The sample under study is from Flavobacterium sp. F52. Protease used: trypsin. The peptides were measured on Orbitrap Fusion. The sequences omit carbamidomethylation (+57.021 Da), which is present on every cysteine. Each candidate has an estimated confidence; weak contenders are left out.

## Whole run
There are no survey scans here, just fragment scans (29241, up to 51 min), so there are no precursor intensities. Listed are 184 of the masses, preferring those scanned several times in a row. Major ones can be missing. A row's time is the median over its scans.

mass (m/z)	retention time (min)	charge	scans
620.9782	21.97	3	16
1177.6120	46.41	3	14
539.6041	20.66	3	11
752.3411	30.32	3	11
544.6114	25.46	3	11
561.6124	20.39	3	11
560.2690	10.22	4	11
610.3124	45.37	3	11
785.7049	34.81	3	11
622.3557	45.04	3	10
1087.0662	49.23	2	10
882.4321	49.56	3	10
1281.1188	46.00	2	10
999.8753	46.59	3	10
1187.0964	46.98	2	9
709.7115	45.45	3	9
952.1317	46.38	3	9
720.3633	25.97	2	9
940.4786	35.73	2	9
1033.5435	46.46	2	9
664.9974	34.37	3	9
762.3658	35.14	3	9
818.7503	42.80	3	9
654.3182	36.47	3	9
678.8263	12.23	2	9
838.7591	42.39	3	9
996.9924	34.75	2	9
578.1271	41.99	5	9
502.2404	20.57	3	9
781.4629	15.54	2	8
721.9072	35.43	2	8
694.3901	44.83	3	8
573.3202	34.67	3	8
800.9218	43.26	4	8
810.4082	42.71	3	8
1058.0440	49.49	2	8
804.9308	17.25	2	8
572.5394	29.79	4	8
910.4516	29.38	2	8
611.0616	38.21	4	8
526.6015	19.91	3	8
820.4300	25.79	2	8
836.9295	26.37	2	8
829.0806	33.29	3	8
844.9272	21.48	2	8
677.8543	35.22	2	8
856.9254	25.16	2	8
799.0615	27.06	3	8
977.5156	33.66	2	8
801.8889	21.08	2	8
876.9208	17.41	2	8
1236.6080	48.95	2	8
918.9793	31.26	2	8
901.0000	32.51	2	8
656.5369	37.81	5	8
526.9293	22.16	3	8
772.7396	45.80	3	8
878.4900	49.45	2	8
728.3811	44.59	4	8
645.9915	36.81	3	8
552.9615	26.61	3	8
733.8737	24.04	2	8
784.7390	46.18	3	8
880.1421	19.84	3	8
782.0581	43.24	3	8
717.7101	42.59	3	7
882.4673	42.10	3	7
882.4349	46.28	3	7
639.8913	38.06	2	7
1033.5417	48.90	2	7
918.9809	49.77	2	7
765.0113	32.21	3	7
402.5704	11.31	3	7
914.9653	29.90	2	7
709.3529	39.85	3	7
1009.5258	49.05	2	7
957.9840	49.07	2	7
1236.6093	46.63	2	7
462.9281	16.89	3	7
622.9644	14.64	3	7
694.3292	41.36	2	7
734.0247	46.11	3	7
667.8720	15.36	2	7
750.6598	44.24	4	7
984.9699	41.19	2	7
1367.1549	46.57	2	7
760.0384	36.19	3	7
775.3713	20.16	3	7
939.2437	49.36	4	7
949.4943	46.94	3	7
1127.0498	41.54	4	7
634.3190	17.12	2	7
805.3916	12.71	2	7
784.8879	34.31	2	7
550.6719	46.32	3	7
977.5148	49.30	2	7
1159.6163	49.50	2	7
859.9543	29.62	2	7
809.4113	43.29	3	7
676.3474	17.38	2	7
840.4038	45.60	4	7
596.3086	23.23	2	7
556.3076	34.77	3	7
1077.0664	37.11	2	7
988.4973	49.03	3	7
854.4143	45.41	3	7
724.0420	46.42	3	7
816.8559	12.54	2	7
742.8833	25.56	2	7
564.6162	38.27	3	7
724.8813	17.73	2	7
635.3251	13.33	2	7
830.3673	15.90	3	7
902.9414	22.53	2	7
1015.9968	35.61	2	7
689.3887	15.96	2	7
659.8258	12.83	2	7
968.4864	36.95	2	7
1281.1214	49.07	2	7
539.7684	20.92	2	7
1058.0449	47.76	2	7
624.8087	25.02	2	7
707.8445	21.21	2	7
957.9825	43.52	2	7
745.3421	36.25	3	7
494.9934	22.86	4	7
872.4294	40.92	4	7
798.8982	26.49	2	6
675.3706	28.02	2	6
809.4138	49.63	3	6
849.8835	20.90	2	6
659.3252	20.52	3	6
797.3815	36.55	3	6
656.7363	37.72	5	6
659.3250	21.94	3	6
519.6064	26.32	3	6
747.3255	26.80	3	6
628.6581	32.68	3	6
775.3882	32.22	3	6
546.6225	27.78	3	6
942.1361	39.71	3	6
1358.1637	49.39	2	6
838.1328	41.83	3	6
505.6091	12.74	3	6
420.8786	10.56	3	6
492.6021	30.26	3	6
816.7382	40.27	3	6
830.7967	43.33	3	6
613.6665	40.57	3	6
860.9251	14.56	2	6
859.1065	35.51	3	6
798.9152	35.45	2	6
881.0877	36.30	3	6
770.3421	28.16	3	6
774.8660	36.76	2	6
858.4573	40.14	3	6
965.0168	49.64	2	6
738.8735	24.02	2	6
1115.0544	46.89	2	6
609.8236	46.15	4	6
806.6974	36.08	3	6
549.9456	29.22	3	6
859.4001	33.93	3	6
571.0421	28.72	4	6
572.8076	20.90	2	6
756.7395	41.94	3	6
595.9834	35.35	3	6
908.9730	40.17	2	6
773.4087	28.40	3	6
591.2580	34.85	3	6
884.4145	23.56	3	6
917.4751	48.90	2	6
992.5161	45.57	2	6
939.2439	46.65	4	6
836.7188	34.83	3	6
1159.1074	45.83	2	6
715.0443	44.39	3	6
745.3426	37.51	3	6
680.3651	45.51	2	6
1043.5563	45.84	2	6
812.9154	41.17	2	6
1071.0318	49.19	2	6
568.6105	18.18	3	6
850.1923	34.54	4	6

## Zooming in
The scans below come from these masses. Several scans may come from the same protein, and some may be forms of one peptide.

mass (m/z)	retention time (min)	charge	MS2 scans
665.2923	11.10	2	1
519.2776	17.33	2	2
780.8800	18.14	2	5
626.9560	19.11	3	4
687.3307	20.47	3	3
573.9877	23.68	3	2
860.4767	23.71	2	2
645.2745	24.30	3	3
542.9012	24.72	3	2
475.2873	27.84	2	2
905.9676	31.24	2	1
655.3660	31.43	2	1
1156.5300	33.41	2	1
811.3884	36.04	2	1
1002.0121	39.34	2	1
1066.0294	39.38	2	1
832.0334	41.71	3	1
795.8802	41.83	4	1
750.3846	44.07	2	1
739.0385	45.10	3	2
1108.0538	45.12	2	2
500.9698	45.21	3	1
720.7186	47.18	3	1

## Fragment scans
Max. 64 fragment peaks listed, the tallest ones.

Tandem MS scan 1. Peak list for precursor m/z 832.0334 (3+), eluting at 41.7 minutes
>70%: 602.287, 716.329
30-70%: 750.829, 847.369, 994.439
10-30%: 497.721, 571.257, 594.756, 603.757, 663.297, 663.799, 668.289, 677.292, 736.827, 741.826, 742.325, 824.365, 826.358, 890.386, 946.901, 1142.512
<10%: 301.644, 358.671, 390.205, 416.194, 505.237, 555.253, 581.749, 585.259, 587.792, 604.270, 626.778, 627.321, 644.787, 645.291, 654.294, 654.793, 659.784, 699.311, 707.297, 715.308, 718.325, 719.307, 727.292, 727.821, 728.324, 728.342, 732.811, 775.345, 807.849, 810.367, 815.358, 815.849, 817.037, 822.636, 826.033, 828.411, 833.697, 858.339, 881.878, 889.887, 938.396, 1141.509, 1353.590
Suggested sequence: ANDFGHTGFTGTFFFMNPDTNR
P(correct): 90%
Runners-up: none close
Fragment ions: 301.644 y5²⁺, 358.671 y6²⁺, 390.205 y3, 497.721 y8²⁺, 505.237 y4, 571.257 y9²⁺, 585.259 y5-NH3, 594.756 b12-H2O²⁺, 602.287 y5, 603.757 b12²⁺, 644.787 y10²⁺, 645.291 y10²⁺+i, 668.289 b13-H2O²⁺, 677.292 b13²⁺, 699.311 y6-NH3, 715.308 y12-NH3²⁺, 716.329 y6, 741.826 b14-H2O²⁺, 742.325 b14-NH3²⁺, 750.829 b14²⁺, 815.358 b15-H2O²⁺, 815.849 b15-NH3²⁺, 824.365 b15²⁺, 826.033 precursor-H2O³⁺, 826.358 precursor-NH3³⁺, 847.369 y7, 889.887 b16²⁺, 890.386 b16²⁺+i, 938.396 b17-NH3²⁺, 946.901 b17²⁺, 994.439 y8, 1141.509 y9, 1142.512 y9+i, 1353.590 b13

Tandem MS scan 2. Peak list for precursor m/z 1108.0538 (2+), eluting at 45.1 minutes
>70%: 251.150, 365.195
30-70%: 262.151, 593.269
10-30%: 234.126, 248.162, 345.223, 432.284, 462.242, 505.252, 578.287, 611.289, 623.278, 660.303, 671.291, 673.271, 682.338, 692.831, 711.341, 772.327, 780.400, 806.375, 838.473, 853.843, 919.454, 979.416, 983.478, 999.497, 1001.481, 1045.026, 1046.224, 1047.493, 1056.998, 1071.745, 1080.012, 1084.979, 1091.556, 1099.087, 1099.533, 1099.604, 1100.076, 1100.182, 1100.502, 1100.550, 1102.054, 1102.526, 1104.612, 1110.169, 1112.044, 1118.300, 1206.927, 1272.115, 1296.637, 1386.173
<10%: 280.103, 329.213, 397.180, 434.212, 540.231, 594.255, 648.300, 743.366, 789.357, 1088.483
Suggested sequence: IHNPDLDIEGLLLTMYDSR
P(correct): 90%
Runners-up: none close
Protein: Chromosome partitioning protein (soj, A0A1G5JDU8, Flavobacterium anhuiense)
Fragment ions: 251.150 b2, 262.151 y2, 365.195 b3, 462.242 b4, 540.231 y4, 671.291 y5, 772.327 y6, 1047.493 b9, 1099.533 precursor-NH3²⁺

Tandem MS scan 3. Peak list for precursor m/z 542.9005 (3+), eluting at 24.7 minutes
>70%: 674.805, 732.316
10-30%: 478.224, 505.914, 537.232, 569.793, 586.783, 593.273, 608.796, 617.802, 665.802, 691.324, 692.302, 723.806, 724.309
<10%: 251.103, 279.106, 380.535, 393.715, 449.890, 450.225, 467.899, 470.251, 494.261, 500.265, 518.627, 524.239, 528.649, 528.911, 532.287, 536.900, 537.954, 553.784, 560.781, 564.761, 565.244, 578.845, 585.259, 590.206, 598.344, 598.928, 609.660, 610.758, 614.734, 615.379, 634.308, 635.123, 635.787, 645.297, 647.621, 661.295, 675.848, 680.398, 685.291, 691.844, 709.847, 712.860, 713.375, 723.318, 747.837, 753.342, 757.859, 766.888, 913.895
Suggested sequence: YDYGNDWDKWHK
P(correct): 99%
Runners-up: none close
Fragment ions: 251.103 a2, 450.225 y6²⁺, 470.251 y3, 536.900 precursor-H2O³⁺, 537.232 precursor-NH3³⁺, 564.761 y8²⁺, 593.273 y9²⁺, 598.344 y4, 665.802 y10-H2O²⁺, 674.805 y10²⁺, 713.375 y5, 723.318 y11-H2O²⁺, 723.806 y11-NH3²⁺, 724.309 y11-NH3²⁺+i, 732.316 y11²⁺

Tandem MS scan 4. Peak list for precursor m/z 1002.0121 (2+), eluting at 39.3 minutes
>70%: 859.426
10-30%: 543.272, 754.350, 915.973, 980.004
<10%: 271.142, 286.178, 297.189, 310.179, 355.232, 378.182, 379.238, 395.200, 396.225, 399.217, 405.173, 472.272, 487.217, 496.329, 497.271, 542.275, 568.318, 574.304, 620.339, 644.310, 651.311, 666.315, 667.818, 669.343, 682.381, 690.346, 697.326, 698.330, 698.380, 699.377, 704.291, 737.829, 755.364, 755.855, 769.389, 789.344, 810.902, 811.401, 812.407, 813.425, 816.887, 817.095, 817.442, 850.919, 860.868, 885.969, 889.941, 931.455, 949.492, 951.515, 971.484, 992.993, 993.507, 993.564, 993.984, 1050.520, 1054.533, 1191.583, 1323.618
Suggested sequence: TAIPINAMHGDLQVFGYR
P(correct): 99%
Runners-up: none close
Fragment ions: 286.178 b3, 378.182 y3-NH3, 395.200 y3, 396.225 int(PINA), 542.275 y4, 697.326 y12²⁺, 754.350 y13²⁺, 769.389 y6, 810.902 y14²⁺, 850.919 y15-NH3²⁺, 859.426 y15²⁺, 915.973 y16²⁺, 949.492 b9, 992.993 precursor-H2O²⁺, 993.507 precursor-NH3²⁺, 1054.533 y9, 1191.583 y10

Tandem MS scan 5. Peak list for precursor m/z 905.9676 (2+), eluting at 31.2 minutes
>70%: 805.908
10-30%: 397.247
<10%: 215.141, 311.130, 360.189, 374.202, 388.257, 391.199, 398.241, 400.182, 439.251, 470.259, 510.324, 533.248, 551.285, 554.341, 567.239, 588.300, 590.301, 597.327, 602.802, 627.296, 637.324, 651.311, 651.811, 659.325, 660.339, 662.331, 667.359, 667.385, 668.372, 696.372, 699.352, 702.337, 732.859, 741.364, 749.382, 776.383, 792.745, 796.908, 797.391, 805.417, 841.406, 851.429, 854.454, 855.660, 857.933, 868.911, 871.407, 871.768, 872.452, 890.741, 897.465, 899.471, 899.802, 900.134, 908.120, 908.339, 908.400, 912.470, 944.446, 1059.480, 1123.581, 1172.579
Suggested sequence: SIPVIEIDHPNTSNFK
P(correct): 90%
Runners-up: none close
Fragment ions: 391.199 y3-NH3, 397.247 b4, 400.182 int(PNTS), 439.251 int(PVIE), 510.324 b5, 651.311 y11²⁺, 651.811 y11²⁺+i, 667.359 int(PVIEID), 699.352 y12-NH3²⁺, 796.908 y14-H2O²⁺, 797.391 y14-NH3²⁺, 805.908 y14²⁺, 897.465 precursor-NH3²⁺, 944.446 y8, 1059.480 y9, 1172.579 y10

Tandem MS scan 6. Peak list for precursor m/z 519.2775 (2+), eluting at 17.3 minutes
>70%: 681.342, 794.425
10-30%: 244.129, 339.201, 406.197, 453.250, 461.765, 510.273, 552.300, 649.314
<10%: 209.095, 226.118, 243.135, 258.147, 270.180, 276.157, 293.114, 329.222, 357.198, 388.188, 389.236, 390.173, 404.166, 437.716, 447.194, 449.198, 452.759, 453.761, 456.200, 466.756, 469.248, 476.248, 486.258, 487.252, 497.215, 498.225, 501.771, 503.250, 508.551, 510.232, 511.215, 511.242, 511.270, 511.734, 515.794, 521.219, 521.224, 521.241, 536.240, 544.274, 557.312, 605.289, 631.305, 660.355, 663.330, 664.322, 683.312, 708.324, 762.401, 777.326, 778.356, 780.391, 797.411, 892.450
Suggested sequence: DKIEYLEK
P(correct): 99%
Runners-up: none close
Protein: XRE family transcriptional regulator (NU08_2564, A0A444VYC3, Flavobacterium anhuiense)
Fragment ions: 226.118 b2-H2O, 243.135 int(IE), 244.129 b2, 258.147 y2-H2O, 276.157 y2, 293.114 int(EY), 329.222 a3, 339.201 b3-H2O, 388.188 int(IEY-H2O), 389.236 y3, 406.197 int(IEY), 437.716 b7-NH3²⁺, 452.759 y7-H2O²⁺, 453.250 y7-NH3²⁺, 461.765 y7²⁺, 486.258 b4, 510.273 precursor-H2O²⁺, 552.300 y4, 631.305 b5-H2O, 649.314 b5, 663.330 y5-H2O, 664.322 y5-NH3, 681.342 y5, 762.401 b6, 794.425 y6

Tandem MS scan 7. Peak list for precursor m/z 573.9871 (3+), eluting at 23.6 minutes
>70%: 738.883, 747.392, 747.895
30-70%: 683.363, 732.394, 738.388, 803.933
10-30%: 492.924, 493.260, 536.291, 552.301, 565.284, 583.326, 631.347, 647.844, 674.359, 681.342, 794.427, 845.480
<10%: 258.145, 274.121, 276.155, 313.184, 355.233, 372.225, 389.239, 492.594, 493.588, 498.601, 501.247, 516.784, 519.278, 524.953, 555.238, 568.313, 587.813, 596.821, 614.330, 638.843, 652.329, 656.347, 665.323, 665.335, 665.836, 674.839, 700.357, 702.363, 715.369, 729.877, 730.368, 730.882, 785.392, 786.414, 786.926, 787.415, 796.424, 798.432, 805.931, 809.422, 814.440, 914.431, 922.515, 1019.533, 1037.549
Against scan 6, the neutral mass is about 682.40 Da heavier. Shared peaks include scan 6's y2, y3, y4, y5 and y6.
Suggested sequence: LLQAEKDKIEYLEK
P(correct): 99%
Runners-up: none close
Protein: XRE family transcriptional regulator (NU08_2564, A0A444VYC3, Flavobacterium anhuiense)
Fragment ions: 258.145 y2-H2O, 276.155 y2, 313.184 int(LQA), 355.233 b3, 372.225 int(KDK), 389.239 y3, 498.601 y12³⁺, 519.278 y8²⁺, 536.291 y13³⁺, 552.301 y4, 568.313 precursor-NH3³⁺, 583.326 y9²⁺, 638.843 y10-H2O²⁺, 647.844 y10²⁺, 674.359 y11-H2O²⁺, 681.342 y5, 683.363 y11²⁺, 738.388 y12-H2O²⁺, 738.883 y12-NH3²⁺, 747.392 y12²⁺, 747.895 y12²⁺+i, 787.415 b13²⁺, 794.427 y6, 798.432 b7, 803.933 y13²⁺, 922.515 y7, 1019.533 y8-H2O, 1037.549 y8

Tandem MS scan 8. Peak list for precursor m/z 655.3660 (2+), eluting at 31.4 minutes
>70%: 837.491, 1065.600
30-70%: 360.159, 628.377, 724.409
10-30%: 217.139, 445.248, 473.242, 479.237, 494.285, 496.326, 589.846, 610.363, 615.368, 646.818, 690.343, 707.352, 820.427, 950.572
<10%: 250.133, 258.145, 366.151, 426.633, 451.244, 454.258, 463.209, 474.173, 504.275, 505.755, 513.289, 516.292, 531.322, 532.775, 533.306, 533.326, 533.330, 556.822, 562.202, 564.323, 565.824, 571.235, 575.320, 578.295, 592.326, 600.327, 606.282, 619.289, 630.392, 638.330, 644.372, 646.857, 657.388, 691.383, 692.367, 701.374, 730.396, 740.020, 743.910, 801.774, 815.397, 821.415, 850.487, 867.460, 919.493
Suggested sequence: MIDILNNHIVK
P(correct): 99%
Runners-up: none close
Fragment ions: 217.139 a2, 360.159 b3, 366.151 int(NNH), 445.248 a4, 473.242 b4, 479.237 int(LNNH), 496.326 y4, 532.775 b9²⁺, 533.306 y9²⁺, 589.846 y10²⁺, 610.363 y5, 646.857 precursor-NH3²⁺, 724.409 y6, 837.491 y7, 950.572 y8, 1065.600 y9

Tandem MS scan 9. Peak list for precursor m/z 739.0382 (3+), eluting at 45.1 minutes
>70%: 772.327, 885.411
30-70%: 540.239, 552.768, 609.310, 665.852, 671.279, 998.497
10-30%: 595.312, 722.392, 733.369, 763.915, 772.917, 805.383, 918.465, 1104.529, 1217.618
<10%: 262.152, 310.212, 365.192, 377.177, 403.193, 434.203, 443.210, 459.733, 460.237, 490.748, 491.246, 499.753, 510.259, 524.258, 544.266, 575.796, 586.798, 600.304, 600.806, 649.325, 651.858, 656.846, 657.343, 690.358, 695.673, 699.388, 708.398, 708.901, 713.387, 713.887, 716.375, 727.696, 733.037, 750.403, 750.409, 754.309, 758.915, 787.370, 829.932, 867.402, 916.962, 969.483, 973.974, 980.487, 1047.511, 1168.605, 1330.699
Same neutral mass as scan 2, at another charge and at about the same time. The peaks in common include scan 2's b3, b9, y2, y4, y5 and y6.
Suggested sequence: IHNPDLDIEGLLLTMYDSR
P(correct): 99%
Runners-up: none close
Protein: Chromosome partitioning protein (soj, A0A1G5JDU8, Flavobacterium anhuiense)
Fragment ions: 262.152 y2, 365.192 b3, 377.177 y3, 403.193 b7²⁺, 434.203 y7-H2O²⁺, 443.210 y7²⁺, 459.733 b8²⁺, 490.748 y8-H2O²⁺, 491.246 y8-H2O²⁺+i, 499.753 y8²⁺, 524.258 b9²⁺, 540.239 y4, 552.768 b10²⁺, 575.796 y10-H2O²⁺, 600.304 b11-H2O²⁺, 600.806 b11-H2O²⁺+i, 609.310 b11²⁺, 649.325 y11²⁺, 656.846 b12-H2O²⁺, 657.343 b12-NH3²⁺, 665.852 b12²⁺, 671.279 y5, 690.358 b6, 713.387 b13-H2O²⁺, 713.887 b13-NH3²⁺, 722.392 b13²⁺, 733.037 precursor-H2O³⁺, 733.369 precursor-NH3³⁺, 763.915 b14-H2O²⁺, 772.327 y6, 772.917 b14²⁺, 787.370 b7-H2O, 805.383 b7, 829.932 b15-NH3²⁺, 867.402 y7-H2O, 885.411 y7, 916.962 y16-H2O²⁺, 918.465 b8, 973.974 y17-H2O²⁺, 980.487 y8-H2O, 998.497 y8, 1047.511 b9, 1104.529 b10, 1168.605 y10, 1217.618 b11, 1330.699 b12

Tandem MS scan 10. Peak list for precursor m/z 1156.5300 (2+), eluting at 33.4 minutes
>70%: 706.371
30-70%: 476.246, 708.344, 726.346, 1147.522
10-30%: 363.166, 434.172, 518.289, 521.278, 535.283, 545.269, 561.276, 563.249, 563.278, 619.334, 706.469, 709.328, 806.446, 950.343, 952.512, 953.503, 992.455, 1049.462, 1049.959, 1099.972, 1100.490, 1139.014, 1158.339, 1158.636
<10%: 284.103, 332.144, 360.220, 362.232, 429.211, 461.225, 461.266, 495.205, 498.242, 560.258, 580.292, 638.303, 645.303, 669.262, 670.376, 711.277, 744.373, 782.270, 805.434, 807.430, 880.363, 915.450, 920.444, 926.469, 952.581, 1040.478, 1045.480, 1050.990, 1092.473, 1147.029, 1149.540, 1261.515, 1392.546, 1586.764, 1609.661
Suggested sequence: LTNFSYN(deam)STDDTFVSTGTGGVK
P(correct): 85%
Runners-up: something else (confidence 15%)
Fragment ions: 360.220 y4, 363.166 int(TNF), 461.266 y5, 476.246 b4, 518.289 y6, 535.283 a5, 545.269 b5-H2O, 563.278 b5, 619.334 y7, 706.371 y8, 708.344 b6-H2O, 709.328 b6-NH3, 726.346 b6, 805.434 y9, 952.512 y10, 992.455 y19²⁺, 1049.462 y20²⁺, 1049.959 y20²⁺+i, 1099.972 y21²⁺, 1147.522 precursor-H2O²⁺

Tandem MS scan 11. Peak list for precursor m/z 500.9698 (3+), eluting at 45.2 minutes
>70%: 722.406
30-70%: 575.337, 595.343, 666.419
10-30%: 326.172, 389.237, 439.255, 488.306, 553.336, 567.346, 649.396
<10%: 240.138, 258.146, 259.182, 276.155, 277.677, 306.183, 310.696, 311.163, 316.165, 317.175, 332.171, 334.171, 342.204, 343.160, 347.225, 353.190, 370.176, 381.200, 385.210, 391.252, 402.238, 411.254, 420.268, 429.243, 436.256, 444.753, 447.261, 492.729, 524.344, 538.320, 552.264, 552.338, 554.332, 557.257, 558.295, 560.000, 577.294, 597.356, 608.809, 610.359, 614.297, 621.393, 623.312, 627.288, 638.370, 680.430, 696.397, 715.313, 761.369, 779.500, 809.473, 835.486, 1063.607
Suggested sequence: VKPIDLIFSVLEK
P(correct): 99%
Runners-up: none close
Fragment ions: 258.146 y2-H2O, 276.155 y2, 326.172 int(PID), 353.190 y6-NH3²⁺, 389.237 y3, 439.255 int(PIDL), 447.261 int(IFSV), 488.306 y4, 552.338 int(PIDLI), 553.336 b5, 575.337 y5, 649.396 b6-NH3, 666.419 b6, 722.406 y6, 779.500 b7, 835.486 y7, 1063.607 y9

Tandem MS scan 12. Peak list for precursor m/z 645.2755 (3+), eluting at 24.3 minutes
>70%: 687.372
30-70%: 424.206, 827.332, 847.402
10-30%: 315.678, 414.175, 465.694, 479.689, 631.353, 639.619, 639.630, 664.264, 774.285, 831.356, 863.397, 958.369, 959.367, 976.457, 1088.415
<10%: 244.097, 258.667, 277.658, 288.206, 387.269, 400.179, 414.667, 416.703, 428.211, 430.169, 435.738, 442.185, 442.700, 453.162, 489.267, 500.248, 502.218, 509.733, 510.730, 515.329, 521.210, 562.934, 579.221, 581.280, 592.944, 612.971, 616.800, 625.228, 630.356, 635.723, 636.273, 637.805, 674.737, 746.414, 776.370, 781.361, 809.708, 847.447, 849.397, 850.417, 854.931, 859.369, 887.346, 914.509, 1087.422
Suggested sequence: AEDHPNYMECGDQVLR
P(correct): 99%
Runners-up: none close
Protein: DUF1456 domain containing protein (BB050_00480, A0AAC9GI08, Flavobacterium anhuiense)
Fragment ions: 288.206 y2, 315.678 y5²⁺, 387.269 y3, 400.179 int(GDQV), 414.175 b7²⁺, 424.206 y7²⁺, 479.689 b8²⁺, 515.329 y4, 630.356 y5, 636.273 a6, 664.264 b6, 687.372 y6, 774.285 b13²⁺, 827.332 b7, 847.402 y7, 958.369 b8, 976.457 y8, 1087.422 b9

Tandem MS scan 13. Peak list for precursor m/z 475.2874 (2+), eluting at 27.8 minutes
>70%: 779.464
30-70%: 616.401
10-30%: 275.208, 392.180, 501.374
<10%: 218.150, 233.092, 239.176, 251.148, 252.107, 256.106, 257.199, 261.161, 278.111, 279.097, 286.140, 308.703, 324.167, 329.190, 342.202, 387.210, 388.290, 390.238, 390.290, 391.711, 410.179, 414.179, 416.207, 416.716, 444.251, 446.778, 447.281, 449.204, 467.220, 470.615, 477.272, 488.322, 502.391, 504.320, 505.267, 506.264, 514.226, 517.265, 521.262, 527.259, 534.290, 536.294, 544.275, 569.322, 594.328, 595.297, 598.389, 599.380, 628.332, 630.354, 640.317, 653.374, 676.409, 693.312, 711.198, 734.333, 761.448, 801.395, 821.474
Suggested sequence: GLYDLIKK
P(correct): 99%
Runners-up: none close
Fragment ions: 275.208 y2, 279.097 int(YD), 308.703 y5²⁺, 342.202 int(DLI), 388.290 y3, 390.238 y6²⁺, 392.180 int(LYD), 446.778 y7²⁺, 449.204 b4, 501.374 y4, 505.267 int(LYDL), 544.275 b5-H2O, 598.389 y5-H2O, 599.380 y5-NH3, 616.401 y5, 761.448 y6-H2O, 779.464 y6

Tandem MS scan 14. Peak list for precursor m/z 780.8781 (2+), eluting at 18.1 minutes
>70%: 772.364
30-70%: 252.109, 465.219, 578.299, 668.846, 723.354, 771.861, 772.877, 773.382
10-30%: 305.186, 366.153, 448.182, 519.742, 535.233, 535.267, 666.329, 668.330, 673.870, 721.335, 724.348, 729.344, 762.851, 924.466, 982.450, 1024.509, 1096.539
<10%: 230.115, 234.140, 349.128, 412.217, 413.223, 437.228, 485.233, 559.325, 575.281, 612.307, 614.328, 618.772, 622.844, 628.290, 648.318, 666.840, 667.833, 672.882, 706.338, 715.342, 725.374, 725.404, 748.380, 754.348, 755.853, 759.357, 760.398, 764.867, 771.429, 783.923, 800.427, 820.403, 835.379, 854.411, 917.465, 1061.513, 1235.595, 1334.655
Suggested sequence: NHNVIFENSAEASK selected as M+1
P(correct): 90%
Runners-up: none close
Fragment ions: 252.109 b2, 305.186 y3, 349.128 b3-NH3, 366.153 b3, 437.228 a4, 465.219 b4, 519.742 b9-NH3²⁺, 578.299 b5, 628.290 b11²⁺, 706.338 y7, 723.354 y13²⁺, 725.374 b6, 771.861 precursor-NH3²⁺, 772.364 precursor-NH3²⁺+i, 835.379 y8, 854.411 b7, 982.450 y9

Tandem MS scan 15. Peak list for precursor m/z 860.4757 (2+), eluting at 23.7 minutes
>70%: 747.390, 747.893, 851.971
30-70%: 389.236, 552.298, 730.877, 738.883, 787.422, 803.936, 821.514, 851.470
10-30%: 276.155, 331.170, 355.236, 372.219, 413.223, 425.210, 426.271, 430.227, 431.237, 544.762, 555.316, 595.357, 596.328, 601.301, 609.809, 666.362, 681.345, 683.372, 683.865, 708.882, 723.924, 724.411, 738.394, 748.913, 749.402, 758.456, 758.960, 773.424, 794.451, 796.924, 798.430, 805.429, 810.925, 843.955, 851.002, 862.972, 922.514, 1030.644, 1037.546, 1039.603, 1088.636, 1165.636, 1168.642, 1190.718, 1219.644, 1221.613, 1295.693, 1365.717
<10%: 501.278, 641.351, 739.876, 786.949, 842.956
Same neutral mass as scan 7, at another charge and at about the same time. Recurring here: that scan's y3, y4, y5, y7, y8, y11²⁺, y12²⁺ and y13²⁺.
Suggested sequence: LLQAEKDKIEYLEK
P(correct): 99%
Runners-up: none close
Protein: XRE family transcriptional regulator (NU08_2564, A0A444VYC3, Flavobacterium anhuiense)
Fragment ions: 276.155 y2, 355.236 b3, 372.219 y3-NH3, 389.236 y3, 426.271 b4, 552.298 y4, 555.316 b5, 666.362 b11²⁺, 681.345 y5, 683.372 y11²⁺, 738.394 y12-H2O²⁺, 738.883 y12-NH3²⁺, 747.390 y12²⁺, 747.893 y12²⁺+i, 787.422 b13²⁺, 798.430 b7, 803.936 y13²⁺, 851.470 precursor-H2O²⁺, 851.971 precursor-NH3²⁺, 922.514 y7, 1037.546 y8, 1039.603 b9, 1165.636 y9, 1168.642 b10, 1365.717 y11

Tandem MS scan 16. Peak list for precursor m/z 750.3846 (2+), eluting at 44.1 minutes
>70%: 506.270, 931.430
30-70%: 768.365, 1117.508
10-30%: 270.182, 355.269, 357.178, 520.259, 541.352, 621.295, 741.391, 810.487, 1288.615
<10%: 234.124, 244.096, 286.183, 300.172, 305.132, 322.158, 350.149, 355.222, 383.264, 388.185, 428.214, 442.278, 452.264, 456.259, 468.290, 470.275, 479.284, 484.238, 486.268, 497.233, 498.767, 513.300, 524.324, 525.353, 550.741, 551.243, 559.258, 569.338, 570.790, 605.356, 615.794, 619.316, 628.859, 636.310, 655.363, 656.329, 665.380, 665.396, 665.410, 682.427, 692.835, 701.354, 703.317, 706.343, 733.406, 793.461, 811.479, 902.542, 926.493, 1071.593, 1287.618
Suggested sequence: VIGLWYFDPYAR
P(correct): 99%
Runners-up: none close
Fragment ions: 270.182 b3, 300.172 int(LW), 350.149 int(WY), 355.269 a4, 383.264 b4, 470.275 int(IGLW), 506.270 y4, 541.352 a5, 550.741 y8-NH3²⁺, 559.258 y8²⁺, 569.338 b5, 615.794 y9²⁺, 621.295 y5, 768.365 y6, 931.430 y7, 1117.508 y8, 1287.618 y10

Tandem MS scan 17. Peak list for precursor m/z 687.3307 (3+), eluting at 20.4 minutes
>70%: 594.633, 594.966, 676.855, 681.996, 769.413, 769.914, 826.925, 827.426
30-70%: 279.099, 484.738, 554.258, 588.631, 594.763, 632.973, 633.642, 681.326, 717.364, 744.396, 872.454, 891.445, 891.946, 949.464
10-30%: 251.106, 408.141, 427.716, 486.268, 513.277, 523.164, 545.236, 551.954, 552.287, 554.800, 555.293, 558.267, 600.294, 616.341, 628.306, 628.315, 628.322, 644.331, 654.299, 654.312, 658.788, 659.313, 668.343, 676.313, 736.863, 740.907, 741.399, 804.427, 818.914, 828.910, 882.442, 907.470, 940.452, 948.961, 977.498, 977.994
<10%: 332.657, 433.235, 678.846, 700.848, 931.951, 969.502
Suggested sequence: none found

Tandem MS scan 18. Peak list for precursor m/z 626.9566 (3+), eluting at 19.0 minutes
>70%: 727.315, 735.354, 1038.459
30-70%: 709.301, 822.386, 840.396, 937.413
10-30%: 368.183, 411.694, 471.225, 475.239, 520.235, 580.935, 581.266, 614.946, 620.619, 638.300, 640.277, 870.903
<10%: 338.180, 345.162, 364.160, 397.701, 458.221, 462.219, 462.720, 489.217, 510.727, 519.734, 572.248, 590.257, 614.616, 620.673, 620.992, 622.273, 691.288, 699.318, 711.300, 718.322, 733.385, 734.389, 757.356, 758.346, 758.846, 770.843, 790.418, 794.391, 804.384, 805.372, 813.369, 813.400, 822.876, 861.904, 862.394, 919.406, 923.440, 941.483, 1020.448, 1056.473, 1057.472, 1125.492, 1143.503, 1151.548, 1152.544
Suggested sequence: no reliable match
Seems to contain ions of: HPQYNSITDSPYHYR/3 at m/z 626.62, with 338.180 y2, 475.239 y3, 638.300 y4, 727.315 b6, 735.354 y5, 822.386 y6, 840.396 b7, 937.413 y7, 1038.459 y8, 1056.473 b9, 1143.503 b10, 1151.548 y9

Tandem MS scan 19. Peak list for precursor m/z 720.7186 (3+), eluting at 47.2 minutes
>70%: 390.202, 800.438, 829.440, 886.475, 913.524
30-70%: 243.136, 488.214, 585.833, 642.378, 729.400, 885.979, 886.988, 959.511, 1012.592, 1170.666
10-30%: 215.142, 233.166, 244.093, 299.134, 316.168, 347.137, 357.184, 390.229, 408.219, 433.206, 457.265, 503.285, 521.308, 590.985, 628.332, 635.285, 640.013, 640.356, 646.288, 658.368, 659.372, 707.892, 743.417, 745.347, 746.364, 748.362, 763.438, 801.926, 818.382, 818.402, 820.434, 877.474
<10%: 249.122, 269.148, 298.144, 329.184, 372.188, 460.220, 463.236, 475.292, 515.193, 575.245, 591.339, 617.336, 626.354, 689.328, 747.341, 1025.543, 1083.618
Suggested sequence: LEFLGDAMLSAVIAAHLFNK
P(correct): 99%
Runners-up: none close
Protein: Ribonuclease 3 (rnc, A0A444W280, Flavobacterium anhuiense)
Fragment ions: 215.142 a2, 243.136 b2, 244.093 int(GDA), 316.168 int(AML), 372.188 b3-H2O, 390.202 b3, 408.219 y3, 433.206 int(FLGD), 457.265 y8²⁺, 475.292 a4, 503.285 b4, 521.308 y4, 585.833 y11²⁺, 590.985 y17³⁺, 640.013 y18³⁺, 642.378 y12²⁺, 658.368 y5, 707.892 y13²⁺, 729.400 y6, 743.417 y14²⁺, 746.364 b7, 800.438 y7, 820.434 b16²⁺, 829.440 y16²⁺, 877.474 y17-NH3²⁺, 885.979 y17²⁺, 913.524 y8, 959.511 y18²⁺, 1012.592 y9, 1083.618 y10, 1170.666 y11

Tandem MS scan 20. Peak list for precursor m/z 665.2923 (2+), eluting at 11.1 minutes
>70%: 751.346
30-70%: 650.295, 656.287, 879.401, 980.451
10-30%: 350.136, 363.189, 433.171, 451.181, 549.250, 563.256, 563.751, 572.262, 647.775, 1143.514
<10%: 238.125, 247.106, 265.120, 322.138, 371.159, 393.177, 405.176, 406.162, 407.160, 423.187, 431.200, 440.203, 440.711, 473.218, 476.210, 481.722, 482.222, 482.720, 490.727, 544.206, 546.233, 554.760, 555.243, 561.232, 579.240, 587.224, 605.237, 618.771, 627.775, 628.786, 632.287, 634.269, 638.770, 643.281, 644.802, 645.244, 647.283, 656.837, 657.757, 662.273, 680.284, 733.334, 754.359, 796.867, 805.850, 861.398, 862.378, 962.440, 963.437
Suggested sequence: GEYTQTTGESEK
P(correct): 99%
Runners-up: none close
Fragment ions: 247.106 int(YT-H2O), 265.120 int(YT), 322.138 a3, 350.136 b3, 363.189 y3, 393.177 int(YTQ), 423.187 a4, 431.200 y8-H2O²⁺, 433.171 b4-H2O, 440.203 y8²⁺, 451.181 b4, 481.722 y9-H2O²⁺, 482.222 y9-NH3²⁺, 482.720 y9-NH3²⁺+i, 490.727 y9²⁺, 549.250 y5, 561.232 b5-H2O, 563.256 y10-H2O²⁺, 563.751 y10-NH3²⁺, 572.262 y10²⁺, 579.240 b5, 627.775 y11-H2O²⁺, 632.287 y6-H2O, 650.295 y6, 656.287 precursor-H2O²⁺, 662.273 b6-H2O, 680.284 b6, 733.334 y7-H2O, 751.346 y7, 861.398 y8-H2O, 862.378 y8-NH3, 879.401 y8, 962.440 y9-H2O, 963.437 y9-NH3, 980.451 y9, 1143.514 y10

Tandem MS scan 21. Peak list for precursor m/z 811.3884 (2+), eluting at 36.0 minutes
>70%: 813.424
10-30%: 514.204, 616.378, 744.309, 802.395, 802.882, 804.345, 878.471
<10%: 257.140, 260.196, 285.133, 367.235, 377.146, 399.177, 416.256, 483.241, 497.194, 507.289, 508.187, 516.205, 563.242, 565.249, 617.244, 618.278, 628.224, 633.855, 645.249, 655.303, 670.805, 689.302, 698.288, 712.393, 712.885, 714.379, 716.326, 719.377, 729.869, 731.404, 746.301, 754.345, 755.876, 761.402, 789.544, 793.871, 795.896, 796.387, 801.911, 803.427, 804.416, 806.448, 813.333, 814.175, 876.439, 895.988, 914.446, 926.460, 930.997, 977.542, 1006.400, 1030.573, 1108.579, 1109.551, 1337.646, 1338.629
Suggested sequence: HFNDMVFDTVIQR
P(correct): 99%
Runners-up: none close
Protein: Chromosome partitioning protein (soj, A0A1G5JDU8, Flavobacterium anhuiense)
Fragment ions: 257.140 a2, 285.133 b2, 377.146 int(FND), 399.177 b3, 416.256 y3, 508.187 int(FNDM), 514.204 b4, 616.378 y5, 617.244 a5, 628.224 b5-NH3, 645.249 b5, 714.379 y6-NH3, 731.404 y6, 744.309 b6, 802.395 precursor-H2O²⁺, 802.882 precursor-NH3²⁺, 878.471 y7, 977.542 y8, 1006.400 b8, 1108.579 y9, 1337.646 y11

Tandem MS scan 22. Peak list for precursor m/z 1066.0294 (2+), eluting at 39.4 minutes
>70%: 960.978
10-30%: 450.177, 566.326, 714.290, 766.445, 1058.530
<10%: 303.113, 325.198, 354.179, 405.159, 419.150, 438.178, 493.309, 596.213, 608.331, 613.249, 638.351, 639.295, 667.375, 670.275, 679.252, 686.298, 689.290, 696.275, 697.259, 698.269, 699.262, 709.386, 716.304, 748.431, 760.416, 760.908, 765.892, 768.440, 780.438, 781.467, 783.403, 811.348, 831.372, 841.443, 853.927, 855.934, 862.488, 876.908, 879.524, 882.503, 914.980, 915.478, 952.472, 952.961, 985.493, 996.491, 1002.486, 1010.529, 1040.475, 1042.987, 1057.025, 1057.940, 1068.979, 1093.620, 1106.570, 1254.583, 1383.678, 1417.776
Suggested sequence: GNMFYTPTIQEQIDAFKK
P(correct): 90%
Runners-up: none close
Fragment ions: 303.113 b3, 450.177 b4, 493.309 y4, 596.213 b5-NH3, 608.331 y5, 613.249 b5, 686.298 a6, 696.275 b6-H2O, 697.259 b6-NH3, 709.386 y12²⁺, 714.290 b6, 811.348 b7, 841.443 y14²⁺, 914.980 y15²⁺, 915.478 y15²⁺+i, 1057.025 precursor-H2O²⁺, 1106.570 y9, 1417.776 y12

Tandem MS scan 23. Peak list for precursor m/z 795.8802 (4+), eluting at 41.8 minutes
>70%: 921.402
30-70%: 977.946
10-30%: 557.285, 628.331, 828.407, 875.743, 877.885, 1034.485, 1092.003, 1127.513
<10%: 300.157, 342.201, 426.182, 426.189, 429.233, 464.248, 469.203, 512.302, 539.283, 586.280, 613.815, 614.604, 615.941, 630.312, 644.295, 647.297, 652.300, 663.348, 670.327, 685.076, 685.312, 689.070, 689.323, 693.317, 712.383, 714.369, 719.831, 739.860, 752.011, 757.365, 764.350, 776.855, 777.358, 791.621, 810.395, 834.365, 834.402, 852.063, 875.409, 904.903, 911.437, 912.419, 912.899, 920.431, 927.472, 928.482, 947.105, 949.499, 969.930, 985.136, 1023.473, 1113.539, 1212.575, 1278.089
Suggested sequence: LDLSQAEAVADLISSDNEASHHIAMQQMR
P(correct): 99%
Runners-up: none close
Fragment ions: 300.157 int(EAV), 342.201 b3, 429.233 b4, 539.283 b5-H2O, 557.285 b5, 614.604 y16³⁺, 628.331 b6, 652.300 y17³⁺, 693.317 y5, 719.831 y12²⁺, 752.011 y20³⁺, 757.365 b7, 764.350 y6, 776.855 y13²⁺, 777.358 y13²⁺+i, 791.621 precursor-NH3⁴⁺, 810.395 b8-H2O, 828.407 b8, 834.365 y14²⁺, 875.409 y24³⁺, 875.743 y24³⁺+i, 877.885 y15²⁺, 912.899 y16-NH3²⁺, 921.402 y16²⁺, 927.472 b9, 947.105 y26³⁺, 977.946 y17²⁺, 1034.485 y18²⁺, 1092.003 y19²⁺, 1113.539 b11, 1127.513 y20²⁺, 1212.575 y22²⁺

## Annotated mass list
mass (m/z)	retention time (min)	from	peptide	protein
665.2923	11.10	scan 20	GEYTQTTGESEK	-
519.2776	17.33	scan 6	DKIEYLEK	XRE family transcriptional regulator (A0A444VYC3)
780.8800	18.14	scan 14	NHNVIFENSAEASK selected as M+1	-
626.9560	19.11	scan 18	no label	-
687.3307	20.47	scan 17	no label	-
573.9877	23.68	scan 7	LLQAEKDKIEYLEK	XRE family transcriptional regulator (A0A444VYC3)
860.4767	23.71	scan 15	LLQAEKDKIEYLEK	XRE family transcriptional regulator (A0A444VYC3)
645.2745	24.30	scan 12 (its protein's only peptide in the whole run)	AEDHPNYMECGDQVLR	DUF1456 domain containing protein (A0AAC9GI08) (rests on one peptide)
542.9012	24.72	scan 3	YDYGNDWDKWHK	-
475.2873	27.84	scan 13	GLYDLIKK	-
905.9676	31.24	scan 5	SIPVIEIDHPNTSNFK	-
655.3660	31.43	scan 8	MIDILNNHIVK	-
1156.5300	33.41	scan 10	LTNFSYN(deam)STDDTFVSTGTGGVK	-
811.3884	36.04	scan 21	HFNDMVFDTVIQR	soj
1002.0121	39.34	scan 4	TAIPINAMHGDLQVFGYR	-
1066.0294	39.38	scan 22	GNMFYTPTIQEQIDAFKK	-
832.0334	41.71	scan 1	ANDFGHTGFTGTFFFMNPDTNR	-
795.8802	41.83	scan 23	LDLSQAEAVADLISSDNEASHHIAMQQMR	-
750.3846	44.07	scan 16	VIGLWYFDPYAR	-
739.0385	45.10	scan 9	IHNPDLDIEGLLLTMYDSR	soj
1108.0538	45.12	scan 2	IHNPDLDIEGLLLTMYDSR	soj
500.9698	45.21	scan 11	VKPIDLIFSVLEK	-
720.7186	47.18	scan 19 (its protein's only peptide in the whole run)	LEFLGDAMLSAVIAAHLFNK	rnc (rests on one peptide)

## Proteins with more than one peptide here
- Scans 2, 9 and 21: 2 peptides of Chromosome partitioning protein (soj, A0A1G5JDU8, Flavobacterium anhuiense). These scans cover residues 171-189 and 203-215 of its 255 residues.
- Scans 6, 7 and 15: 2 peptides of XRE family transcriptional regulator (NU08_2564, A0A444VYC3, Flavobacterium anhuiense). These scans cover residues 118-131 of its 136 residues.